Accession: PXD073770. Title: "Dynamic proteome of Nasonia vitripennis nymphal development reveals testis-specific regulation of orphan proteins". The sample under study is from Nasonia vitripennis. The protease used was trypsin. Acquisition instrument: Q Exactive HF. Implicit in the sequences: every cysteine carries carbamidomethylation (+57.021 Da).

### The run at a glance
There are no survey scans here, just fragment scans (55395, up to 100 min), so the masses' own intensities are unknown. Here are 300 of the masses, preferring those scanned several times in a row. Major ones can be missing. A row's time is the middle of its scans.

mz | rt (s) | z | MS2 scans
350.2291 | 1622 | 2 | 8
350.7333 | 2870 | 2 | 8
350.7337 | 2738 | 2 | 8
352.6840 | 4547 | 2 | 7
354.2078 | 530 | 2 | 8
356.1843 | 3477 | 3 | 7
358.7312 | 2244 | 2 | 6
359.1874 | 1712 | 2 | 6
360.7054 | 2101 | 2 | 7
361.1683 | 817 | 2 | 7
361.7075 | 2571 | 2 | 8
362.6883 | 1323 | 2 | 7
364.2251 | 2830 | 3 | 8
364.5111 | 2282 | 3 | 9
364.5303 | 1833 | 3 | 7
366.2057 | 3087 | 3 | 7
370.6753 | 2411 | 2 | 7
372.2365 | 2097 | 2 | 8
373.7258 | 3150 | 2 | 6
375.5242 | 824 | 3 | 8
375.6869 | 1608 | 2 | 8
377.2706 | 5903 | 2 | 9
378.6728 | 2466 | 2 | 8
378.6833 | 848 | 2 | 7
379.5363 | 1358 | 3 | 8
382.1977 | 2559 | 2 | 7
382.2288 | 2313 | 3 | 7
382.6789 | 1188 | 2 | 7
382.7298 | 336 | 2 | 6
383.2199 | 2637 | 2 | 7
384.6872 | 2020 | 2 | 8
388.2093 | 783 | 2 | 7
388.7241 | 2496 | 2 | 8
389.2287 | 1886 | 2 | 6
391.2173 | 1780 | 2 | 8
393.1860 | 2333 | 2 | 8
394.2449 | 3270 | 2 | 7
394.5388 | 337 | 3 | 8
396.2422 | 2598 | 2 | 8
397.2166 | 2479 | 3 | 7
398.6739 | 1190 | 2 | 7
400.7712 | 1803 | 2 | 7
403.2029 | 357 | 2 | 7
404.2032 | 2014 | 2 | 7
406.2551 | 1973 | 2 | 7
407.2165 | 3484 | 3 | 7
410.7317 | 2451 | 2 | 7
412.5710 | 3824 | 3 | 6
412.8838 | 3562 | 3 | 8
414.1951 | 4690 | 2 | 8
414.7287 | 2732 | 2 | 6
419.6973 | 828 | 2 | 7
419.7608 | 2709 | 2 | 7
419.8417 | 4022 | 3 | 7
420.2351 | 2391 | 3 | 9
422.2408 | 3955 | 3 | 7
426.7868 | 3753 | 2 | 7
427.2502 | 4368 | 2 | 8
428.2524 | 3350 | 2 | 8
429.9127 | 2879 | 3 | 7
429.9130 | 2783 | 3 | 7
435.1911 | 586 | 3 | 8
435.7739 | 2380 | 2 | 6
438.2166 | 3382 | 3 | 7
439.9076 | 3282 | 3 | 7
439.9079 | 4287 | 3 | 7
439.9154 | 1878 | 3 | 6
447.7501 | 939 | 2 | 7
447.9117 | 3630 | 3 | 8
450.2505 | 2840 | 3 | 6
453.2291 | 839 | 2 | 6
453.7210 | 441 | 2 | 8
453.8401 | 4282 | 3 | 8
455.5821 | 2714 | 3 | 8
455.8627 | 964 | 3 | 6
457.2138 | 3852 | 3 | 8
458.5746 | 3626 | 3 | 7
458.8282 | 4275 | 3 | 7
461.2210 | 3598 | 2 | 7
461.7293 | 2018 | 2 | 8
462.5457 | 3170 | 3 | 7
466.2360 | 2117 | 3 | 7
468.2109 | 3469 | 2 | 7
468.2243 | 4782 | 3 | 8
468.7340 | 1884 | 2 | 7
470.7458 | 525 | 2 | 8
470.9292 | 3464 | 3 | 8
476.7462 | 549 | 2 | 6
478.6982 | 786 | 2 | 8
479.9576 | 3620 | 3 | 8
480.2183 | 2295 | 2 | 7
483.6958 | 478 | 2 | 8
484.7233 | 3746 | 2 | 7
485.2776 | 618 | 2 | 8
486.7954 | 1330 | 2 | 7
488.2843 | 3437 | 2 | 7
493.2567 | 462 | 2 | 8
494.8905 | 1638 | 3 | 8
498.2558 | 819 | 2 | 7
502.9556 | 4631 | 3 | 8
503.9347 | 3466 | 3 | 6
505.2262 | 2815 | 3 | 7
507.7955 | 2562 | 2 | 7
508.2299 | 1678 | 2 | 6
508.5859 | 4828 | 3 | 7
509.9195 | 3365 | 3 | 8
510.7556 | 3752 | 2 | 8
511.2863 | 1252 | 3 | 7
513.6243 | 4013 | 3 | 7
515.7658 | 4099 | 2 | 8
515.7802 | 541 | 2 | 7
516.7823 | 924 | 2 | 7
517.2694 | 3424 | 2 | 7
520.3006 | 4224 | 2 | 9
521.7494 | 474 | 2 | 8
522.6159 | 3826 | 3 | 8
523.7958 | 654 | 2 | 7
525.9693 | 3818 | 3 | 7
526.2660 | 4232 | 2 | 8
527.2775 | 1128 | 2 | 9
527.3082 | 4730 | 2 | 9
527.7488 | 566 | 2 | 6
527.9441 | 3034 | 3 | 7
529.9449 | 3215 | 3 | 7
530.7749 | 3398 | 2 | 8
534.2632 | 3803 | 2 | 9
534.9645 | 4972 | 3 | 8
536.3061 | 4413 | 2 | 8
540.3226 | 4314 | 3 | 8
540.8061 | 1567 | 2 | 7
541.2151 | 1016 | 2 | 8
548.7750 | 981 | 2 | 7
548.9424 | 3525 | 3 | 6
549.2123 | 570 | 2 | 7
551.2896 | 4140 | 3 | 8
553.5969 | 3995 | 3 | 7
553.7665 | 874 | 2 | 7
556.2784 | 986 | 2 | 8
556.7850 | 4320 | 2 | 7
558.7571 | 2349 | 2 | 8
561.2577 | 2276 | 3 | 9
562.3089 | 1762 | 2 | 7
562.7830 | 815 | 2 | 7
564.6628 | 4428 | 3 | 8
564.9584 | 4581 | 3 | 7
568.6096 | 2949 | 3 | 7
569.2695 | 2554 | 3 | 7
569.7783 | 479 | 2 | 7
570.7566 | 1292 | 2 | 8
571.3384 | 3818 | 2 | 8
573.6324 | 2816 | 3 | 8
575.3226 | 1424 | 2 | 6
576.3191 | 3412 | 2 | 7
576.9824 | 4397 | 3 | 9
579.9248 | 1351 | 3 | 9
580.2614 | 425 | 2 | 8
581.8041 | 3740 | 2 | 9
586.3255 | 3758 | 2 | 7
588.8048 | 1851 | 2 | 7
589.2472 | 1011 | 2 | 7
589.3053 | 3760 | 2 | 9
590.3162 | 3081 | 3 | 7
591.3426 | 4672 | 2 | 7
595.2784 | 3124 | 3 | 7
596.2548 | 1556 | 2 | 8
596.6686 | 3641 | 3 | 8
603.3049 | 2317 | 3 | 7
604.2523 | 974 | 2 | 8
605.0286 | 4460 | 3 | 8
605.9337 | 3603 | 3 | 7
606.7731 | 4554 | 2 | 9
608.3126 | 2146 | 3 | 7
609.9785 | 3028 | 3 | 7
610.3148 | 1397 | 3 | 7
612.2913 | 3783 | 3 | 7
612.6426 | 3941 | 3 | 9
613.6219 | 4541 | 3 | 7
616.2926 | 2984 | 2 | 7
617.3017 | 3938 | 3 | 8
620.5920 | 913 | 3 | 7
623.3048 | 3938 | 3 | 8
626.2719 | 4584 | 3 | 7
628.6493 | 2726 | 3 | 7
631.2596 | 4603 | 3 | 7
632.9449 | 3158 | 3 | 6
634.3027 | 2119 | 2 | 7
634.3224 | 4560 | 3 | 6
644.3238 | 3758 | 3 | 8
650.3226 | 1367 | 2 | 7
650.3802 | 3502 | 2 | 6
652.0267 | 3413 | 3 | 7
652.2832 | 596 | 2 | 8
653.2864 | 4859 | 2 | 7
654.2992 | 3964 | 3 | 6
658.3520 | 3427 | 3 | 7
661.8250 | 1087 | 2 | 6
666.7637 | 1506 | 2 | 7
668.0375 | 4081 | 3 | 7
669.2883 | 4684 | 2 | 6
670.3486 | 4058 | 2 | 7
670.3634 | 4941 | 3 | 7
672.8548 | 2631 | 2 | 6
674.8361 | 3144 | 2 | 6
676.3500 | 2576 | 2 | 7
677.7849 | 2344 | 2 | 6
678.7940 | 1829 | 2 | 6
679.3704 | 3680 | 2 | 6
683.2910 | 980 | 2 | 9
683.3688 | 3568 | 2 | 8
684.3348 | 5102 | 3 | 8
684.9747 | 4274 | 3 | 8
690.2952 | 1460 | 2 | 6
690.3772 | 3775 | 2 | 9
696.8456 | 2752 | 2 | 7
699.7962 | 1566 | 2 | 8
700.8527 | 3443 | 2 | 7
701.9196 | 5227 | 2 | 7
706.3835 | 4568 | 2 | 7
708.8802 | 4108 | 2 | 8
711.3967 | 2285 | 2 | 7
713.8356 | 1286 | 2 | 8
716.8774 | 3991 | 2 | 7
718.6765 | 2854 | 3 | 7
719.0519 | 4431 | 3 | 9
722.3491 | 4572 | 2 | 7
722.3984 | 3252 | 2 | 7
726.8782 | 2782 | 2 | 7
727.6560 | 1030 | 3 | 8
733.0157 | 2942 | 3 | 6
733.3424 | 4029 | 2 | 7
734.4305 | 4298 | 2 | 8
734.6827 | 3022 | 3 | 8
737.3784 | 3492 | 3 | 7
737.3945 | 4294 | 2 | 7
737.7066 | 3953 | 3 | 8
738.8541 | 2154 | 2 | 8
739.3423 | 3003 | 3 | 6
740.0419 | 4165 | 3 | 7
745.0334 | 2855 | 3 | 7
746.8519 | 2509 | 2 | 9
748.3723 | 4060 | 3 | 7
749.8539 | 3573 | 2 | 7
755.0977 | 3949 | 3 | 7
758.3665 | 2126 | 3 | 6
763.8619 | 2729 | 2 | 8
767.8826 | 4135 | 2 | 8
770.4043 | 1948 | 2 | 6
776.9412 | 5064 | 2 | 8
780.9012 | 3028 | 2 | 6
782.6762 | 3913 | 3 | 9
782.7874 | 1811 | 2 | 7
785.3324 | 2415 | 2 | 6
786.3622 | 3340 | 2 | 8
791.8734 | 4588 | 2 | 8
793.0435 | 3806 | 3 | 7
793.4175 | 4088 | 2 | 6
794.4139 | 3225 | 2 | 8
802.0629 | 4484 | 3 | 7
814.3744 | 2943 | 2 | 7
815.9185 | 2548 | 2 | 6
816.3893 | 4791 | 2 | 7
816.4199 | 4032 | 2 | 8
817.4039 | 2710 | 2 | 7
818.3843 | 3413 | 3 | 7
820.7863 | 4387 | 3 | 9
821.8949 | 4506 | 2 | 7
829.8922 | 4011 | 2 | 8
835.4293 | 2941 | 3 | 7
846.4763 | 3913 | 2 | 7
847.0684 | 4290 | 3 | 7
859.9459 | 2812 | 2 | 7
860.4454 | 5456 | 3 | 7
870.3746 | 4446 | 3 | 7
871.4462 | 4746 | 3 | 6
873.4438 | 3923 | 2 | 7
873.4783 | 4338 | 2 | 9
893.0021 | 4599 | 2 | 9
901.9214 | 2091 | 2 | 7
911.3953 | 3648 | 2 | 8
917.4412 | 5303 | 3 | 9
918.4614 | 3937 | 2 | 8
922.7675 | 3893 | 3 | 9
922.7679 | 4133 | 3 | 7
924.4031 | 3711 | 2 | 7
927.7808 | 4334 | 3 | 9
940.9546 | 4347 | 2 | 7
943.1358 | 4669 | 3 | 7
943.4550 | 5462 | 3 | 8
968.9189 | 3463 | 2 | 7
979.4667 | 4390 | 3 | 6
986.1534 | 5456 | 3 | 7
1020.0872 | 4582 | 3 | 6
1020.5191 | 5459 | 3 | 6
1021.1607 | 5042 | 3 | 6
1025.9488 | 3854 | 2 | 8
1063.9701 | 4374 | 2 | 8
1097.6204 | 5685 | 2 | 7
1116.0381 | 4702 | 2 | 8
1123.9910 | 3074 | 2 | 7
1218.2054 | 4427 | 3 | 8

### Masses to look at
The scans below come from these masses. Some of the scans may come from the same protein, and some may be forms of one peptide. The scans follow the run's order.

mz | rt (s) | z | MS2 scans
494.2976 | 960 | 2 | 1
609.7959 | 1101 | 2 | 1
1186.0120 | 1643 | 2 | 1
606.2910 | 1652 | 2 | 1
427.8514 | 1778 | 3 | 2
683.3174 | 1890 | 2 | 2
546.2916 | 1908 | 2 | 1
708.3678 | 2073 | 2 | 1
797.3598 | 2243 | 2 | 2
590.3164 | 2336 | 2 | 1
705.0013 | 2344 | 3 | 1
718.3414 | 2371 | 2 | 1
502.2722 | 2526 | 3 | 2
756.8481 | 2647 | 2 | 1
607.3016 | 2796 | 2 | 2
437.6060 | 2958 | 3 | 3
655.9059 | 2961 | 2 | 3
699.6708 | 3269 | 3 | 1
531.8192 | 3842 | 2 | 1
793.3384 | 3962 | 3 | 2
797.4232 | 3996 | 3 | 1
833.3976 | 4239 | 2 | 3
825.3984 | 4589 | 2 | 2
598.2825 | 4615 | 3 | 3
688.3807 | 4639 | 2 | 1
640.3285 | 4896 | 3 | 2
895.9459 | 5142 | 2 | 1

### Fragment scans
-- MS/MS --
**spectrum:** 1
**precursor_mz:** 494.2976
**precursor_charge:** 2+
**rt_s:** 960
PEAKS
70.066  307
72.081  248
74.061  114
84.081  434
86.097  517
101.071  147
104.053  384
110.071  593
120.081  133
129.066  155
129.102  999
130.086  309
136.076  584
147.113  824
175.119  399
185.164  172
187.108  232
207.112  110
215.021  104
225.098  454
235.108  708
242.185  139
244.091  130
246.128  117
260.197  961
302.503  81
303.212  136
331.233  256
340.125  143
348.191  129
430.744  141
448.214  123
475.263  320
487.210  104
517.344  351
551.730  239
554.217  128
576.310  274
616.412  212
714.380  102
What each peak is: nothing assigned
Proposed sequence: unassigned

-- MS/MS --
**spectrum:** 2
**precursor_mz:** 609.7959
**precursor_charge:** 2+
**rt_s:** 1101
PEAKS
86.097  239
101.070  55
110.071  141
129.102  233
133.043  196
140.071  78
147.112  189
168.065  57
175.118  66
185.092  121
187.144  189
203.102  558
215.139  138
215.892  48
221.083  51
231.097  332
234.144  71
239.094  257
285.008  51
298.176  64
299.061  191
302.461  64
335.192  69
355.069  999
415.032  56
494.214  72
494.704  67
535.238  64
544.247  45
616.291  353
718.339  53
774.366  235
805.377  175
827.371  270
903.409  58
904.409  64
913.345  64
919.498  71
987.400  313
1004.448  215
What each peak is:
147.112	y1
616.291	y6
774.366	y8
903.409	y9
1004.448	y10
215.139	b2
129.102	y1-H2O
494.214	y10-NH3 2+
544.247	y11-H2O 2+
298.176	b3-H2O
187.144	a2
86.097	L/I immonium
904.409	y9 M+1
Proposed sequence: LTTEGTPGDAEK
Estimated confidence: 0.90

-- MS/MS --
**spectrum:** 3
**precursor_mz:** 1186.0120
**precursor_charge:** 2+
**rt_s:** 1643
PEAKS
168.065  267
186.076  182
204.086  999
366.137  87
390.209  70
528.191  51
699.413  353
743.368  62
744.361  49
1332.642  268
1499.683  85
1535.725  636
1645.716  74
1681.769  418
What each peak is: nothing assigned
Proposed sequence: unassigned

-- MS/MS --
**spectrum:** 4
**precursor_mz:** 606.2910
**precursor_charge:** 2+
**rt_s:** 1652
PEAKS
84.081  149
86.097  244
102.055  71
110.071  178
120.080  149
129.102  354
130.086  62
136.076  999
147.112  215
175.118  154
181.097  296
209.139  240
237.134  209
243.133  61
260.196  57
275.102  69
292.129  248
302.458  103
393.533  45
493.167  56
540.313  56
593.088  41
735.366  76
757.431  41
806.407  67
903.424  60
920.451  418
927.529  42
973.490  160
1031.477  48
What each peak is:
147.112	y1
260.196	y2
735.366	y6
806.407	y7
920.451	y8
292.129	b2
129.102	y1-H2O
130.086	y1-NH3
903.424	y8-NH3
1031.477	y9-NH3
275.102	b2-NH3
84.081	K-NH3 immonium
86.097	L/I immonium
136.076	Y immonium
Proposed sequence: YQNACDTVIK
Estimated confidence: 0.99

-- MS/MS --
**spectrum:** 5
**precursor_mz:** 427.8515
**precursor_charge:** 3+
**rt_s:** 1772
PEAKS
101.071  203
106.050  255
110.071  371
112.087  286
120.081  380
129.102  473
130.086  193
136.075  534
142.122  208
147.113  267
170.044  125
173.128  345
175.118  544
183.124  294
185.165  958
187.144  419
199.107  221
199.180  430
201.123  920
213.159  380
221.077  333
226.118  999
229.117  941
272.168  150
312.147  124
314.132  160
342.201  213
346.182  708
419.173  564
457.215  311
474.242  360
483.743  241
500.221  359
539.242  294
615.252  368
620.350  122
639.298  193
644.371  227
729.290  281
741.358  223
What each peak is:
147.113	y1
539.242	y9 2+
129.102	y1-H2O
130.086	y1-NH3
101.071	Q immonium
120.081	F immonium
Proposed sequence: M[+15.9949]GAEEFQPDNK
Estimated confidence: 0.30

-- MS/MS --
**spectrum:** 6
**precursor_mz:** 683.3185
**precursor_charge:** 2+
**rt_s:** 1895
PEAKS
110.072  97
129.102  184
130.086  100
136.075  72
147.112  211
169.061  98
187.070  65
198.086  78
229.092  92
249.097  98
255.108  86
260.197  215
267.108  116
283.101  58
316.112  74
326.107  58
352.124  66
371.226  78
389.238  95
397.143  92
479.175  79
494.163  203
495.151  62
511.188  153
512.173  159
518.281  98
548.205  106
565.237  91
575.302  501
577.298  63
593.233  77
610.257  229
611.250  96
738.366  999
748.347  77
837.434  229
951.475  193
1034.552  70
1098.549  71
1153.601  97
What each peak is:
147.112	y1
260.197	y2
389.238	y3
518.281	y4
575.302	y5
738.366	y6
837.434	y7
951.475	y8
187.070	b2
129.102	y1-H2O
130.086	y1-NH3
371.226	y3-H2O
169.061	b2-H2O
283.101	b4-H2O
397.143	b5-H2O
511.188	b6-H2O
512.173	b6-NH3
610.257	b7-H2O
229.092	NN internal
316.112	GEE internal
479.175	YGEE internal
136.075	Y immonium
Proposed sequence: EGGGNNVYGEEIK
Estimated confidence: 0.99

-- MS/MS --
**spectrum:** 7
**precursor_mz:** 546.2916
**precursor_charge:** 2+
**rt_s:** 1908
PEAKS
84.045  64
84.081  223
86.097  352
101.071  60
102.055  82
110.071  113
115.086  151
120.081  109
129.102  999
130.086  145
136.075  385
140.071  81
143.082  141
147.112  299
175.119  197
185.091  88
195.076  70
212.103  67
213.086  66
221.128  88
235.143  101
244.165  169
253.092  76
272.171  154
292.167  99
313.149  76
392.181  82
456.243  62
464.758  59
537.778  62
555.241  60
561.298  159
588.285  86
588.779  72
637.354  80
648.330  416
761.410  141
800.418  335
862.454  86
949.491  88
What each peak is:
175.119	y1
561.298	y5
648.330	y6
761.410	y7
862.454	y8
949.491	y9
143.082	b2
212.103	b3-H2O
313.149	b4-H2O
115.086	a2
537.778	precursor-NH3 2+
84.045	E-H2O immonium
86.097	L/I immonium
102.055	E immonium
Proposed sequence: AASTLSGLSER
Estimated confidence: 0.90

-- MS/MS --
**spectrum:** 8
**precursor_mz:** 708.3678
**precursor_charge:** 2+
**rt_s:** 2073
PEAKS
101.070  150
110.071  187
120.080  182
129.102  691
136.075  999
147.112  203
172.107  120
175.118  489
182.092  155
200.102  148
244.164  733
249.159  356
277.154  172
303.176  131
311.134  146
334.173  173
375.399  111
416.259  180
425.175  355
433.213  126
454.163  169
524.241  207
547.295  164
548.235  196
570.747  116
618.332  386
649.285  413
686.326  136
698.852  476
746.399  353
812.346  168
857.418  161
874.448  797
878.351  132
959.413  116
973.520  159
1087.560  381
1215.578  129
What each peak is:
175.118	y1
303.176	y2
416.259	y3
547.295	y4
618.332	y5
746.399	y6
874.448	y7
973.520	y8
1087.560	y9
200.102	b2
857.418	y7-NH3
182.092	b2-H2O
311.134	b3-NH3
425.175	b4-NH3
524.241	b5-NH3
101.070	a1
172.107	a2
698.852	precursor-H2O 2+
Proposed sequence: QAQNVQQAMLQR isolated at M+1
Estimated confidence: 0.99

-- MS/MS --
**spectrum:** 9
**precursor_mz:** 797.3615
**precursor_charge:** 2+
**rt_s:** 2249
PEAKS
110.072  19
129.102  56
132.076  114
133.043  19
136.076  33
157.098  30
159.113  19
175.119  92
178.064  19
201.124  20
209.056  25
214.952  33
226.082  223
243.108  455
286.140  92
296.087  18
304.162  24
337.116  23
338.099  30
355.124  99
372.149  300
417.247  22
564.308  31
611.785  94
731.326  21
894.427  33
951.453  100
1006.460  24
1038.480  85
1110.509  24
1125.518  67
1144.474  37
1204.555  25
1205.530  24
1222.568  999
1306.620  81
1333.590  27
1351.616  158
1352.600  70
What each peak is:
175.119	y1
304.162	y2
417.247	y3
564.308	y4
894.427	y7
951.453	y8
1038.480	y9
1125.518	y10
1222.568	y11
611.785	y11 2+
1351.616	y12
243.108	b2
372.149	b3
1204.555	y11-H2O
1205.530	y11-NH3
1333.590	y12-H2O
731.326	y13-H2O 2+
226.082	b2-NH3
355.124	b3-NH3
Proposed sequence: NQEPSSGSNEFLER
Estimated confidence: 0.99

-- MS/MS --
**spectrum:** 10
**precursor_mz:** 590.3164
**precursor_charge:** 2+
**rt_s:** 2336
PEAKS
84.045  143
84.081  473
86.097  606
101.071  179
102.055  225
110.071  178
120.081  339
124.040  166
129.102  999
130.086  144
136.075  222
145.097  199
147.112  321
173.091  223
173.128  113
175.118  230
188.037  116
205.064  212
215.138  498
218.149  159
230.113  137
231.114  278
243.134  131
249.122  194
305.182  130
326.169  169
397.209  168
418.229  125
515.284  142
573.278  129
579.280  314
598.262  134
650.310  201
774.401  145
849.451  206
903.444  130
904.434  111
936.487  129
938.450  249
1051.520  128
What each peak is:
147.112	y1
305.182	y3
938.450	y8
1051.520	y9
129.102	y1-H2O
130.086	y1-NH3
84.045	E-H2O immonium
84.081	K-NH3 immonium
86.097	L/I immonium
102.055	E immonium
120.081	F immonium
Proposed sequence: KIDEFLETGK
Estimated confidence: 0.90

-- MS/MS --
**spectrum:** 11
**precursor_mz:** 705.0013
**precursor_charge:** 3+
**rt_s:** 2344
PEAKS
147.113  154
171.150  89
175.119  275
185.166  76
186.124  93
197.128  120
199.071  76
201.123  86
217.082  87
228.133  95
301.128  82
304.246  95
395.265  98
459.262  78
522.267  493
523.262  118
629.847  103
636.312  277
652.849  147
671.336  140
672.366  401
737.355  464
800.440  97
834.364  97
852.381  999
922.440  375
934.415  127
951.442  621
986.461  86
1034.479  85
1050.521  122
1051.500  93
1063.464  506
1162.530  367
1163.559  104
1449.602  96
What each peak is:
175.119	y1
522.267	y4
636.312	y5
737.355	y6
852.381	y7
951.442	y8
1050.521	y9
934.415	b8
1063.464	b9
1162.530	b10
834.364	y7-H2O
199.071	SE-H2O internal
217.082	SE internal
Proposed sequence: DKIQQM[+15.9949]SSEVVDTNPYSR
Estimated confidence: 0.90

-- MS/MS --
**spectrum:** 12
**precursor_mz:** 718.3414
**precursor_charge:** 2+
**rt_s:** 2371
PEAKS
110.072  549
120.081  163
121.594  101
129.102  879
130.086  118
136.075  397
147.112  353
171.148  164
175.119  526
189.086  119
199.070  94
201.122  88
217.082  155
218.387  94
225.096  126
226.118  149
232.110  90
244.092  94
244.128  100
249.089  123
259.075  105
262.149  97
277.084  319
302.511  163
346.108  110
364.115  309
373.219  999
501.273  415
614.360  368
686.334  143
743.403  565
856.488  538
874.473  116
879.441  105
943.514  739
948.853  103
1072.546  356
What each peak is:
175.119	y1
373.219	y3
501.273	y4
614.360	y5
743.403	y6
856.488	y7
943.514	y8
1072.546	y9
217.082	b2
364.115	b3
199.070	b2-H2O
346.108	b3-H2O
189.086	a2
686.334	precursor-CH4SO 2+
201.122	SL internal
226.118	QP internal
249.089	EM[+15.9949]-CO internal
259.075	EM[+15.9949]-H2O internal
277.084	EM[+15.9949] internal
Proposed sequence: SEM[+15.9949]ESLELQPTR
Estimated confidence: 0.99

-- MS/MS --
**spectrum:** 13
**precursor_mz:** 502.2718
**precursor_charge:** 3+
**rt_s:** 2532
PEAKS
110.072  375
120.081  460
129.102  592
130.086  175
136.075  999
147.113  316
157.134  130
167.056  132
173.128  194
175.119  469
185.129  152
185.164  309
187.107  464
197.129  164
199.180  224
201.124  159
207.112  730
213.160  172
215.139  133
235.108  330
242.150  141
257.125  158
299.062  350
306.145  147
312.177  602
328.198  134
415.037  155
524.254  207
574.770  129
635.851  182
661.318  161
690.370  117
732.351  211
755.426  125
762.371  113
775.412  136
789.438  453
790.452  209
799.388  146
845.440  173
What each peak is:
175.119	y1
312.177	y2
524.254	y4
661.318	y5
732.351	y6
845.440	y7
635.851	y11 2+
235.108	b2
306.145	b3
207.112	a2
157.134	AL-CO internal
185.129	AL internal
242.150	IQ internal
110.072	H immonium
136.075	Y immonium
Proposed sequence: AYALIQIAHPDHR
Estimated confidence: 0.99

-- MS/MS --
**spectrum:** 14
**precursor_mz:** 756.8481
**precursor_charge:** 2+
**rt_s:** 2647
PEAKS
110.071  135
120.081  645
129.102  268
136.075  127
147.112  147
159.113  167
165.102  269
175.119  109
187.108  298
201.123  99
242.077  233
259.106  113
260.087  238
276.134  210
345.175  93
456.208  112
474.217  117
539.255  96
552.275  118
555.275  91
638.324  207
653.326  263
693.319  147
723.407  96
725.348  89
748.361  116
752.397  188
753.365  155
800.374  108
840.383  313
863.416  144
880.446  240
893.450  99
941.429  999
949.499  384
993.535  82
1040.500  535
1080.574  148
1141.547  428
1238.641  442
What each peak is:
147.112	y1
723.407	y7
949.499	y9
187.108	b2
129.102	y1-H2O
159.113	a2
136.075	Y immonium
Proposed sequence: SVDDM[+15.9949]PEGVVASYK
Estimated confidence: 0.90
Likely also present: GSDLTVTSDVNYSR, 2+, precursor 757.36. Ions: y1 175.119, b3 260.087, b5 474.217, y4 539.255, y5 638.324, y7 840.383, y8 941.429, y9 1040.500, y10 1141.547

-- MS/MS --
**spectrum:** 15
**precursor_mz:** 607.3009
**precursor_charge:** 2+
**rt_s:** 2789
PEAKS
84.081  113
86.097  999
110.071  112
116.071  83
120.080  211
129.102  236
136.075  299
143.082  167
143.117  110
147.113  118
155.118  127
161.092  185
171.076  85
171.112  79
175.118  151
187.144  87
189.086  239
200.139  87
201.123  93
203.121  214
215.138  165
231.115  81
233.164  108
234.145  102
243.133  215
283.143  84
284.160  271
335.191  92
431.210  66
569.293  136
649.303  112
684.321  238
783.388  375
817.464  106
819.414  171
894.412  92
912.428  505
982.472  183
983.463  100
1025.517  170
What each peak is:
147.113	y1
234.145	y2
335.191	y3
569.293	y5
684.321	y6
783.388	y7
912.428	y8
1025.517	y9
189.086	b2
431.210	b4
129.102	y1-H2O
894.412	y8-H2O
171.076	b2-H2O
284.160	b3-H2O
161.092	a2
187.144	TI-CO internal
215.138	TI internal
243.133	IE internal
84.081	K-NH3 immonium
86.097	L/I immonium
120.080	F immonium
Proposed sequence: STIEVDSFTSK
Estimated confidence: 0.99

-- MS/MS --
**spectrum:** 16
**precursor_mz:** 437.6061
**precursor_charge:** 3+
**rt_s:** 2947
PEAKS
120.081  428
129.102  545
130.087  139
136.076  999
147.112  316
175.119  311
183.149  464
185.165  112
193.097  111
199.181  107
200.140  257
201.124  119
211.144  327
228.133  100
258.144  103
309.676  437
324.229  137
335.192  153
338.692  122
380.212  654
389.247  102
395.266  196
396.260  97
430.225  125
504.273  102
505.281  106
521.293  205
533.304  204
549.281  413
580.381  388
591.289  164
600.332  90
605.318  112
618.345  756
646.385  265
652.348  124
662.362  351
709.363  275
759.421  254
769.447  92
What each peak is:
147.112	y1
335.192	y3
521.293	y5
618.345	y6
309.676	y6 2+
396.260	b4
580.381	b6
129.102	y1-H2O
130.087	y1-NH3
600.332	y6-H2O
324.229	PII internal
395.266	PIIA internal
Proposed sequence: GKPIIALPSVTSK
Estimated confidence: 0.99

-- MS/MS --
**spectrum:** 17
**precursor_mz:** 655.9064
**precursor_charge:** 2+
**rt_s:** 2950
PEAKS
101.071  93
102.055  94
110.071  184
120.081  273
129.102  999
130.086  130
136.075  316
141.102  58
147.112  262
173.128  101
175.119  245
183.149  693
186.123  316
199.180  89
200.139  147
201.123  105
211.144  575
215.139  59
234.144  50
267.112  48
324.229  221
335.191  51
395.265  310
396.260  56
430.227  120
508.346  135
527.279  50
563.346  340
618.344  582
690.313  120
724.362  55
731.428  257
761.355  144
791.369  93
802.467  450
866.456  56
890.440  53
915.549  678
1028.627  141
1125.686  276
Same neutral mass as scan 16, in a different charge state and at about the same time. Recurring here: that scan's b4, y1, y3 and y6.
What each peak is:
147.112	y1
234.144	y2
335.191	y3
618.344	y6
731.428	y7
802.467	y8
915.549	y9
1028.627	y10
1125.686	y11
563.346	y11 2+
186.123	b2
396.260	b4
129.102	y1-H2O
130.086	y1-NH3
324.229	PII internal
395.265	PIIA internal
508.346	PIIAL internal
Proposed sequence: GKPIIALPSVTSK
Estimated confidence: 0.99

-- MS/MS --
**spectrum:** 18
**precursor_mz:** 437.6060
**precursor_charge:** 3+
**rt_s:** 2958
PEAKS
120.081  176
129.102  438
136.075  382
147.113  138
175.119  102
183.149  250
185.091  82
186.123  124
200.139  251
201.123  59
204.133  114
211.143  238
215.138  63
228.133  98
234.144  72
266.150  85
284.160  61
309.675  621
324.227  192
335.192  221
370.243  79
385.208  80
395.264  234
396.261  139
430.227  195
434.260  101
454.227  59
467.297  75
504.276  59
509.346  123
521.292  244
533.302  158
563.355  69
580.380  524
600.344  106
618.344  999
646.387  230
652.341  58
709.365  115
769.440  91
Same precursor as scan 16 and at about the same time. Shared peaks include that scan's b4, b6, y1, y3, y5, y6 and y6 2+.
What each peak is:
147.113	y1
234.144	y2
335.192	y3
434.260	y4
521.292	y5
618.344	y6
309.675	y6 2+
186.123	b2
396.261	b4
509.346	b5
580.380	b6
129.102	y1-H2O
266.150	b3-NH3
183.149	PI-CO internal
185.091	PS internal
201.123	VT internal
211.143	PI internal
284.160	PSV internal
324.227	PII internal
385.208	PSVT internal
395.264	PIIA internal
Proposed sequence: GKPIIALPSVTSK
Estimated confidence: 0.99

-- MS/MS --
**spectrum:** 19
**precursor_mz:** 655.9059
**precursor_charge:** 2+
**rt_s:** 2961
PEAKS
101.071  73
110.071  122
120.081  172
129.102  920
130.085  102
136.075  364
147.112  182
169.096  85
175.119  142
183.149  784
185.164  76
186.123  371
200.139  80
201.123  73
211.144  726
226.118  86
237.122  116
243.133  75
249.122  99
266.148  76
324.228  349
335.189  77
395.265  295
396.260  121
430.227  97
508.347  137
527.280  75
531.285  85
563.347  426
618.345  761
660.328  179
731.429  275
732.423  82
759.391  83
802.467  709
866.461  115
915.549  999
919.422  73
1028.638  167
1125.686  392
Same neutral mass as scan 16, at another charge and at about the same time. Shared peaks include scan 16's b4, y1, y3 and y6.
What each peak is:
147.112	y1
335.189	y3
618.345	y6
731.429	y7
802.467	y8
915.549	y9
1028.638	y10
1125.686	y11
563.347	y11 2+
186.123	b2
396.260	b4
129.102	y1-H2O
130.085	y1-NH3
169.096	b2-NH3
266.148	b3-NH3
183.149	PI-CO internal
201.123	VT internal
211.144	PI internal
324.228	PII internal
395.265	PIIA internal
508.347	PIIAL internal
Proposed sequence: GKPIIALPSVTSK
Estimated confidence: 0.99

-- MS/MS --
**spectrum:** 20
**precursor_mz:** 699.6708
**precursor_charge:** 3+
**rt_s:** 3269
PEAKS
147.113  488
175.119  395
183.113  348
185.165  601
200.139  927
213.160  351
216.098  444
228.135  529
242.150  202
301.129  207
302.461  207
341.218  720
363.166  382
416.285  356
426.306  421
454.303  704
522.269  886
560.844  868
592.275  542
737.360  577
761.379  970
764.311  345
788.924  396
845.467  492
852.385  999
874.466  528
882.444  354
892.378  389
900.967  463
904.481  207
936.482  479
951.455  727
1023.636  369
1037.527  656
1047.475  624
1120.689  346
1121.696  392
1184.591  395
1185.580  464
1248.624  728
Relative to scan 11, the neutral mass is about 15.99 Da lighter. Recurring here: scan 11's y1, y4, y6, y7 and y8. Moved by the same mass: scan 11's b9 to 1047.475.
What each peak is:
175.119	y1
522.269	y4
737.360	y6
852.385	y7
951.455	y8
1047.475	b9
Proposed sequence: DKIQQMSSEVVDTNPYSR
Estimated confidence: 0.90
Likely also present: NTFYLGEVGNASK, 2+, precursor 700.34. Ions: y1 147.113, b2 216.098, b3 363.166, y8 761.379, y9 874.466, y10 1037.527, y11 1184.591

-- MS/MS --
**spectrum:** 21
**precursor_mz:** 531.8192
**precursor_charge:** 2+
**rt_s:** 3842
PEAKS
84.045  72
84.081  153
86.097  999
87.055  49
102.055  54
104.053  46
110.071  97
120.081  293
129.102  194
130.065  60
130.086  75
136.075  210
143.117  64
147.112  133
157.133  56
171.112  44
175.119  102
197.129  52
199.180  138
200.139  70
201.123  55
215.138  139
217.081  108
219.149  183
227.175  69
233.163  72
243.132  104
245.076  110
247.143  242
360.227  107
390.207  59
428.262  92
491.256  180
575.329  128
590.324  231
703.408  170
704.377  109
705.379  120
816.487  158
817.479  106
What each peak is:
175.119	y1
390.207	y4
491.256	y5
590.324	y6
703.408	y7
816.487	y8
247.143	b2
360.227	b3
219.149	a2
199.180	LL-CO internal
201.123	VT internal
227.175	LL internal
86.097	L/I immonium
120.081	F immonium
Proposed sequence: VFLLVTGASR
Estimated confidence: 0.99

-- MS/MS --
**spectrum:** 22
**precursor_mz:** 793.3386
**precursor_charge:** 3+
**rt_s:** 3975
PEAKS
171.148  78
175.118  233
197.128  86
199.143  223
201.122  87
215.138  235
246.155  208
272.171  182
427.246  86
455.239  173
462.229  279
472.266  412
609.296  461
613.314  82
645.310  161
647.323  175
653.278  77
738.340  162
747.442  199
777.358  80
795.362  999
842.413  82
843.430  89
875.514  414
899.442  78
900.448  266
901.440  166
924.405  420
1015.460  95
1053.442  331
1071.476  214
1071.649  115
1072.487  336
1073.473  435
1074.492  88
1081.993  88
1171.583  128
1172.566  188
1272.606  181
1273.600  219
What each peak is: nothing assigned
Proposed sequence: unknown

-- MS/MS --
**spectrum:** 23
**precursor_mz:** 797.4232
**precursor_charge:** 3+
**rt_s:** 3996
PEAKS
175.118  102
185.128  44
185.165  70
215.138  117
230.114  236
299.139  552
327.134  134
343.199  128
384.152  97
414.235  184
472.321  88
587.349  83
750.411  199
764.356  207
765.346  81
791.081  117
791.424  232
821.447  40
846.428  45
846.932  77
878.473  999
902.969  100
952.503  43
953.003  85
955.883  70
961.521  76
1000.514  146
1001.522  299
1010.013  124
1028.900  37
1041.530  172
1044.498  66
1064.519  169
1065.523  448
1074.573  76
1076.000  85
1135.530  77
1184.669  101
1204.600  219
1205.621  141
What each peak is:
175.118	y1
764.356	y6
1135.530	y9
846.428	y14 2+
902.969	y15 2+
952.503	y16 2+
1010.013	y17 2+
215.138	a2
791.081	precursor-H2O 3+
846.932	y14 2+ M+1
953.003	y16 2+ M+1
Proposed sequence: ELKDVLLDSLKNEKPESFER isolated at M+1
Estimated confidence: 0.90

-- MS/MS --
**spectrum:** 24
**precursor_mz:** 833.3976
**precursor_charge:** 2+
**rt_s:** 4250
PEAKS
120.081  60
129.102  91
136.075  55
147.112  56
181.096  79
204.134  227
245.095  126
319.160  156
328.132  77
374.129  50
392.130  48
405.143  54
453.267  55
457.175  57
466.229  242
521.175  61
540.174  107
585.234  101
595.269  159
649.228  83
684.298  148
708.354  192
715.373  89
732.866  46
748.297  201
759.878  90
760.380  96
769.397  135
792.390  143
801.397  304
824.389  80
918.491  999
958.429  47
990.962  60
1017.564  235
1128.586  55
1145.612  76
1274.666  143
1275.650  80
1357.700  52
What each peak is:
147.112	y1
204.134	y2
319.160	y3
466.229	y4
595.269	y5
708.354	y6
918.491	y8
1017.564	y9
1145.612	y10
1274.666	y11
759.878	y13 2+
245.095	b2
392.130	b3
521.175	b4
649.228	b5
748.297	b6
958.429	b8
129.102	y1-H2O
1128.586	y10-NH3
1357.700	y12-CH4SO
181.096	b2-CH4SO
328.132	b3-CH4SO
457.175	b4-CH4SO
585.234	b5-CH4SO
684.298	b6-CH4SO
801.397	precursor-CH4SO 2+
824.389	precursor-H2O 2+
405.143	M[+15.9949]EQ internal
453.267	PILE internal
120.081	F immonium
760.380	y13 2+ M+1
Proposed sequence: M[+15.9949]PM[+15.9949]EQVPILEFDGK
Estimated confidence: 0.99

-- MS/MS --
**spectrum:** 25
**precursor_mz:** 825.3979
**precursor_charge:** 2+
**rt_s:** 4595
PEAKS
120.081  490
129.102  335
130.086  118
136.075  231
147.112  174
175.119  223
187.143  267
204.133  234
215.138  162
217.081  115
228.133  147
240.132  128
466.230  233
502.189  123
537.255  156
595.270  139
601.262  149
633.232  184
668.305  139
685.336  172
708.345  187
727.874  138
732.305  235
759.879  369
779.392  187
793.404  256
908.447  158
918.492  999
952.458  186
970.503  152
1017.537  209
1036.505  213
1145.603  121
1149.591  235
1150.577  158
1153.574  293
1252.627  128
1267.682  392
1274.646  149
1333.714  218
Compared with scan 24, the neutral mass is about 16.00 Da lighter. Shared peaks include scan 24's y2, y4, y5, y6, y8, y10, y11 and y13 2+. Shifted by that mass: scan 24's b5 to 633.232, b6 to 732.305.
What each peak is:
147.112	y1
204.133	y2
466.230	y4
595.270	y5
708.345	y6
918.492	y8
1145.603	y10
1274.646	y11
759.879	y13 2+
633.232	b5
732.305	b6
129.102	y1-H2O
130.086	y1-NH3
727.874	y13-CH4SO 2+
668.305	b6-CH4SO
228.133	QV internal
601.262	PM[+15.9949]EQV internal
120.081	F immonium
Proposed sequence: MPM[+15.9949]EQVPILEFDGK
Estimated confidence: 0.98

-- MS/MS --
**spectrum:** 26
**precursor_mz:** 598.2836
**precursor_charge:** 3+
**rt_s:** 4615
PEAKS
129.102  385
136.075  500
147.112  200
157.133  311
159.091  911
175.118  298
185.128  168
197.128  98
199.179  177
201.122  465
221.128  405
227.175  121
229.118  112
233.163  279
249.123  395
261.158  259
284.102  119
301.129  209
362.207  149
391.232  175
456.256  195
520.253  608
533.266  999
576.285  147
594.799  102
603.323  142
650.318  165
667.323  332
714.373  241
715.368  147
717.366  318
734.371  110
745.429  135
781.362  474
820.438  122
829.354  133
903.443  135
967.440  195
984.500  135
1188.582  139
What each peak is: nothing assigned
Proposed sequence: no reliable match

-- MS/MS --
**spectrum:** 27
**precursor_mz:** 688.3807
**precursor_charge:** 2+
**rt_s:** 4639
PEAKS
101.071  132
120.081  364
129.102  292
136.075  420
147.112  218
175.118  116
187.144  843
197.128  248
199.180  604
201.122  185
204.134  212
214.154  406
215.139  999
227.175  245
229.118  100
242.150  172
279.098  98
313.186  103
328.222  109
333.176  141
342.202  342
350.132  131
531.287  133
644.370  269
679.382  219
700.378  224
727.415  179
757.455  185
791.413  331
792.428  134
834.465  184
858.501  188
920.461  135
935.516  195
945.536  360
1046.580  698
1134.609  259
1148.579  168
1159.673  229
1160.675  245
What each peak is:
147.112	y1
204.134	y2
333.176	y3
834.465	y8
935.516	y9
1134.609	y11
242.150	b2
313.186	b3
129.102	y1-H2O
101.071	a1
214.154	a2
679.382	precursor-H2O 2+
120.081	F immonium
Proposed sequence: QIAQTFGALLEGK
Estimated confidence: 0.99
Likely also present: TLITSTIIENIR, 2+, precursor 687.41. Ions: y1 175.118, b2 215.139, b3 328.222, y4 531.287, y5 644.370, y6 757.455, y7 858.501, y8 945.536, y9 1046.580

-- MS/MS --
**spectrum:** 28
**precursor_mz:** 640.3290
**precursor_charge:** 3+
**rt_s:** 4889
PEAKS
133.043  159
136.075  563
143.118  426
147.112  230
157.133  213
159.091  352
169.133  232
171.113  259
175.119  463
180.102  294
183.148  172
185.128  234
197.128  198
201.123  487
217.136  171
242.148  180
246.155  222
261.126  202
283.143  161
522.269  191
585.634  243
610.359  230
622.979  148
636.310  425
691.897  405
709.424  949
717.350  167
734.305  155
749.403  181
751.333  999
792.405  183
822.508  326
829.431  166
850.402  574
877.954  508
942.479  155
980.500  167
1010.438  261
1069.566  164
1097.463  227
What each peak is:
175.119	y1
246.155	y2
522.269	y4
636.310	y5
751.333	y6
850.402	y7
1010.438	y8
1097.463	y9
610.359	b6
709.424	b7
822.508	b8
1069.566	b10
734.305	y6-NH3
169.133	PV-CO internal
197.128	PV internal
201.123	LS internal
133.043	C(cam) immonium
Proposed sequence: KGPVDLVLSCVDNFEAR
Estimated confidence: 0.99

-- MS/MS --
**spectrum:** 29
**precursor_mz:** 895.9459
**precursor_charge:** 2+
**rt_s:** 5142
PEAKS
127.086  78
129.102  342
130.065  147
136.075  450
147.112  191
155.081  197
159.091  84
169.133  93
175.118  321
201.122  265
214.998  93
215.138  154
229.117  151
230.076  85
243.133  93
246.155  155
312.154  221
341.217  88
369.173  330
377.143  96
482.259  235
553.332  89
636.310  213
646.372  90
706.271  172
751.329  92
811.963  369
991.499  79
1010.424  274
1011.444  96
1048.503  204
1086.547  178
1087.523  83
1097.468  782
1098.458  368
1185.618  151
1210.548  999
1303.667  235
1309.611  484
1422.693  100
Compared with scan 28, this peptide measures about 128.09 Da lighter. The peaks in common include that scan's y1, y2, y5, y6, y8 and y9. Moved by the same mass: that scan's b6 to 482.259 (b5 here).
What each peak is:
175.118	y1
246.155	y2
636.310	y5
751.329	y6
1010.424	y8
1097.468	y9
1210.548	y10
1309.611	y11
1422.693	y12
155.081	b2
369.173	b4
482.259	b5
127.086	a2
201.122	LS internal
229.117	DL internal
230.076	DN internal
312.154	PVD internal
377.143	DNF internal
Proposed sequence: GPVDLVLSCVDNFEAR
Estimated confidence: 0.90

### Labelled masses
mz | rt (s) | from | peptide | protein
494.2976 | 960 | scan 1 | not assigned | -
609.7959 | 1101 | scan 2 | LTTEGTPGDAEK | DNA polymerase (A0A7M7R0U3)
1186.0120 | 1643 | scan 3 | not assigned | -
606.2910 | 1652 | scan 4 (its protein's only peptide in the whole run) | YQNACDTVIK | Amino acid transporter transmembrane domain-containing protein (A0A7M7HAI3) (rests on one peptide)
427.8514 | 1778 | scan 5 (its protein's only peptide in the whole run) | M[+15.9949]GAEEFQPDNK (only a guess) | GATA-type domain-containing protein (A0A7M7IRH4), if the peptide is right (rests on one peptide)
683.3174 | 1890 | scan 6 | EGGGNNVYGEEIK | Glutathione synthetase (A0A7M7QND2)
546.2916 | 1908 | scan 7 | AASTLSGLSER | DNA polymerase (A0A7M7R0U3)
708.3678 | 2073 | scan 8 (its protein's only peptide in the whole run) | QAQNVQQAMLQR isolated at M+1 | MIF4G domain-containing protein (A0A7M7J2W5) (rests on one peptide)
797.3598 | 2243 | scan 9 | NQEPSSGSNEFLER | PX domain-containing protein (A0A7M7T7P7)
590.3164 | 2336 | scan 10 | KIDEFLETGK | DNA polymerase (A0A7M7R0U3)
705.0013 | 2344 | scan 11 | DKIQQM[+15.9949]SSEVVDTNPYSR | Ubiquitin-like modifier-activating enzyme 5 (A0A7M7IU94)
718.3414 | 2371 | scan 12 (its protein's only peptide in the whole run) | SEM[+15.9949]ESLELQPTR | Uncharacterized protein (A0A7M7HG63) (rests on one peptide)
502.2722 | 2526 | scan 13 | AYALIQIAHPDHR | Acetyl-CoA hydrolase (A0A7M7G6J4)
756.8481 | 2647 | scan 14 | SVDDM[+15.9949]PEGVVASYK | Sepiapterin reductase (A0A7M7ITD1)
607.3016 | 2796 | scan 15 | STIEVDSFTSK | Glutathione synthetase (A0A7M7QND2)
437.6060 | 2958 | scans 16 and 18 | GKPIIALPSVTSK | Acetyl-CoA hydrolase (A0A7M7G6J4)
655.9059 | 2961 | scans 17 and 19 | GKPIIALPSVTSK | Acetyl-CoA hydrolase (A0A7M7G6J4)
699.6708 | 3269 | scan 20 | DKIQQMSSEVVDTNPYSR | Ubiquitin-like modifier-activating enzyme 5 (A0A7M7IU94)
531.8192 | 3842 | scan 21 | VFLLVTGASR | Sepiapterin reductase (A0A7M7ITD1)
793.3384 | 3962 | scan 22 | not assigned | -
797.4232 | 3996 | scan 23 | ELKDVLLDSLKNEKPESFER isolated at M+1 | Sepiapterin reductase (A0A7M7ITD1)
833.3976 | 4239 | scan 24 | M[+15.9949]PM[+15.9949]EQVPILEFDGK | glutathione transferase (K7J2N2)
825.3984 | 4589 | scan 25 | MPM[+15.9949]EQVPILEFDGK | glutathione transferase (K7J2N2)
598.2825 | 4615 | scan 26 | not assigned | -
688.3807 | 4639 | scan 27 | QIAQTFGALLEGK | Sepiapterin reductase (A0A7M7ITD1)
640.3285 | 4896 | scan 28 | KGPVDLVLSCVDNFEAR | Ubiquitin-like modifier-activating enzyme 5 (A0A7M7IU94)
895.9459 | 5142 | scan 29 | GPVDLVLSCVDNFEAR | Ubiquitin-like modifier-activating enzyme 5 (A0A7M7IU94)

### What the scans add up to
- Scans 2, 7 and 10: 3 peptides of DNA polymerase (A0A7M7R0U3). These scans cover residues 91-101, 121-130 and 348-359 of its 382 residues.
- Scans 6 and 15: 2 peptides of Glutathione synthetase (100119189, A0A7M7QND2). These scans cover residues 95-105 and 371-383 of its 480 residues.
- Scans 11, 20, 28 and 29: 3 peptides of Ubiquitin-like modifier-activating enzyme 5 (100116228, A0A7M7IU94). These scans cover residues 29-46 and 162-178 of its 387 residues.
- Scans 13, 16, 17, 18 and 19: 2 peptides of Acetyl-CoA hydrolase (100116975, A0A7M7G6J4). These scans cover residues 384-396 and 439-451 of its 470 residues.
- Scans 14, 21, 23 and 27: 4 peptides of Sepiapterin reductase (A0A7M7ITD1). These scans cover residues 9-18, 23-35, 51-64 and 75-94 of its 261 residues.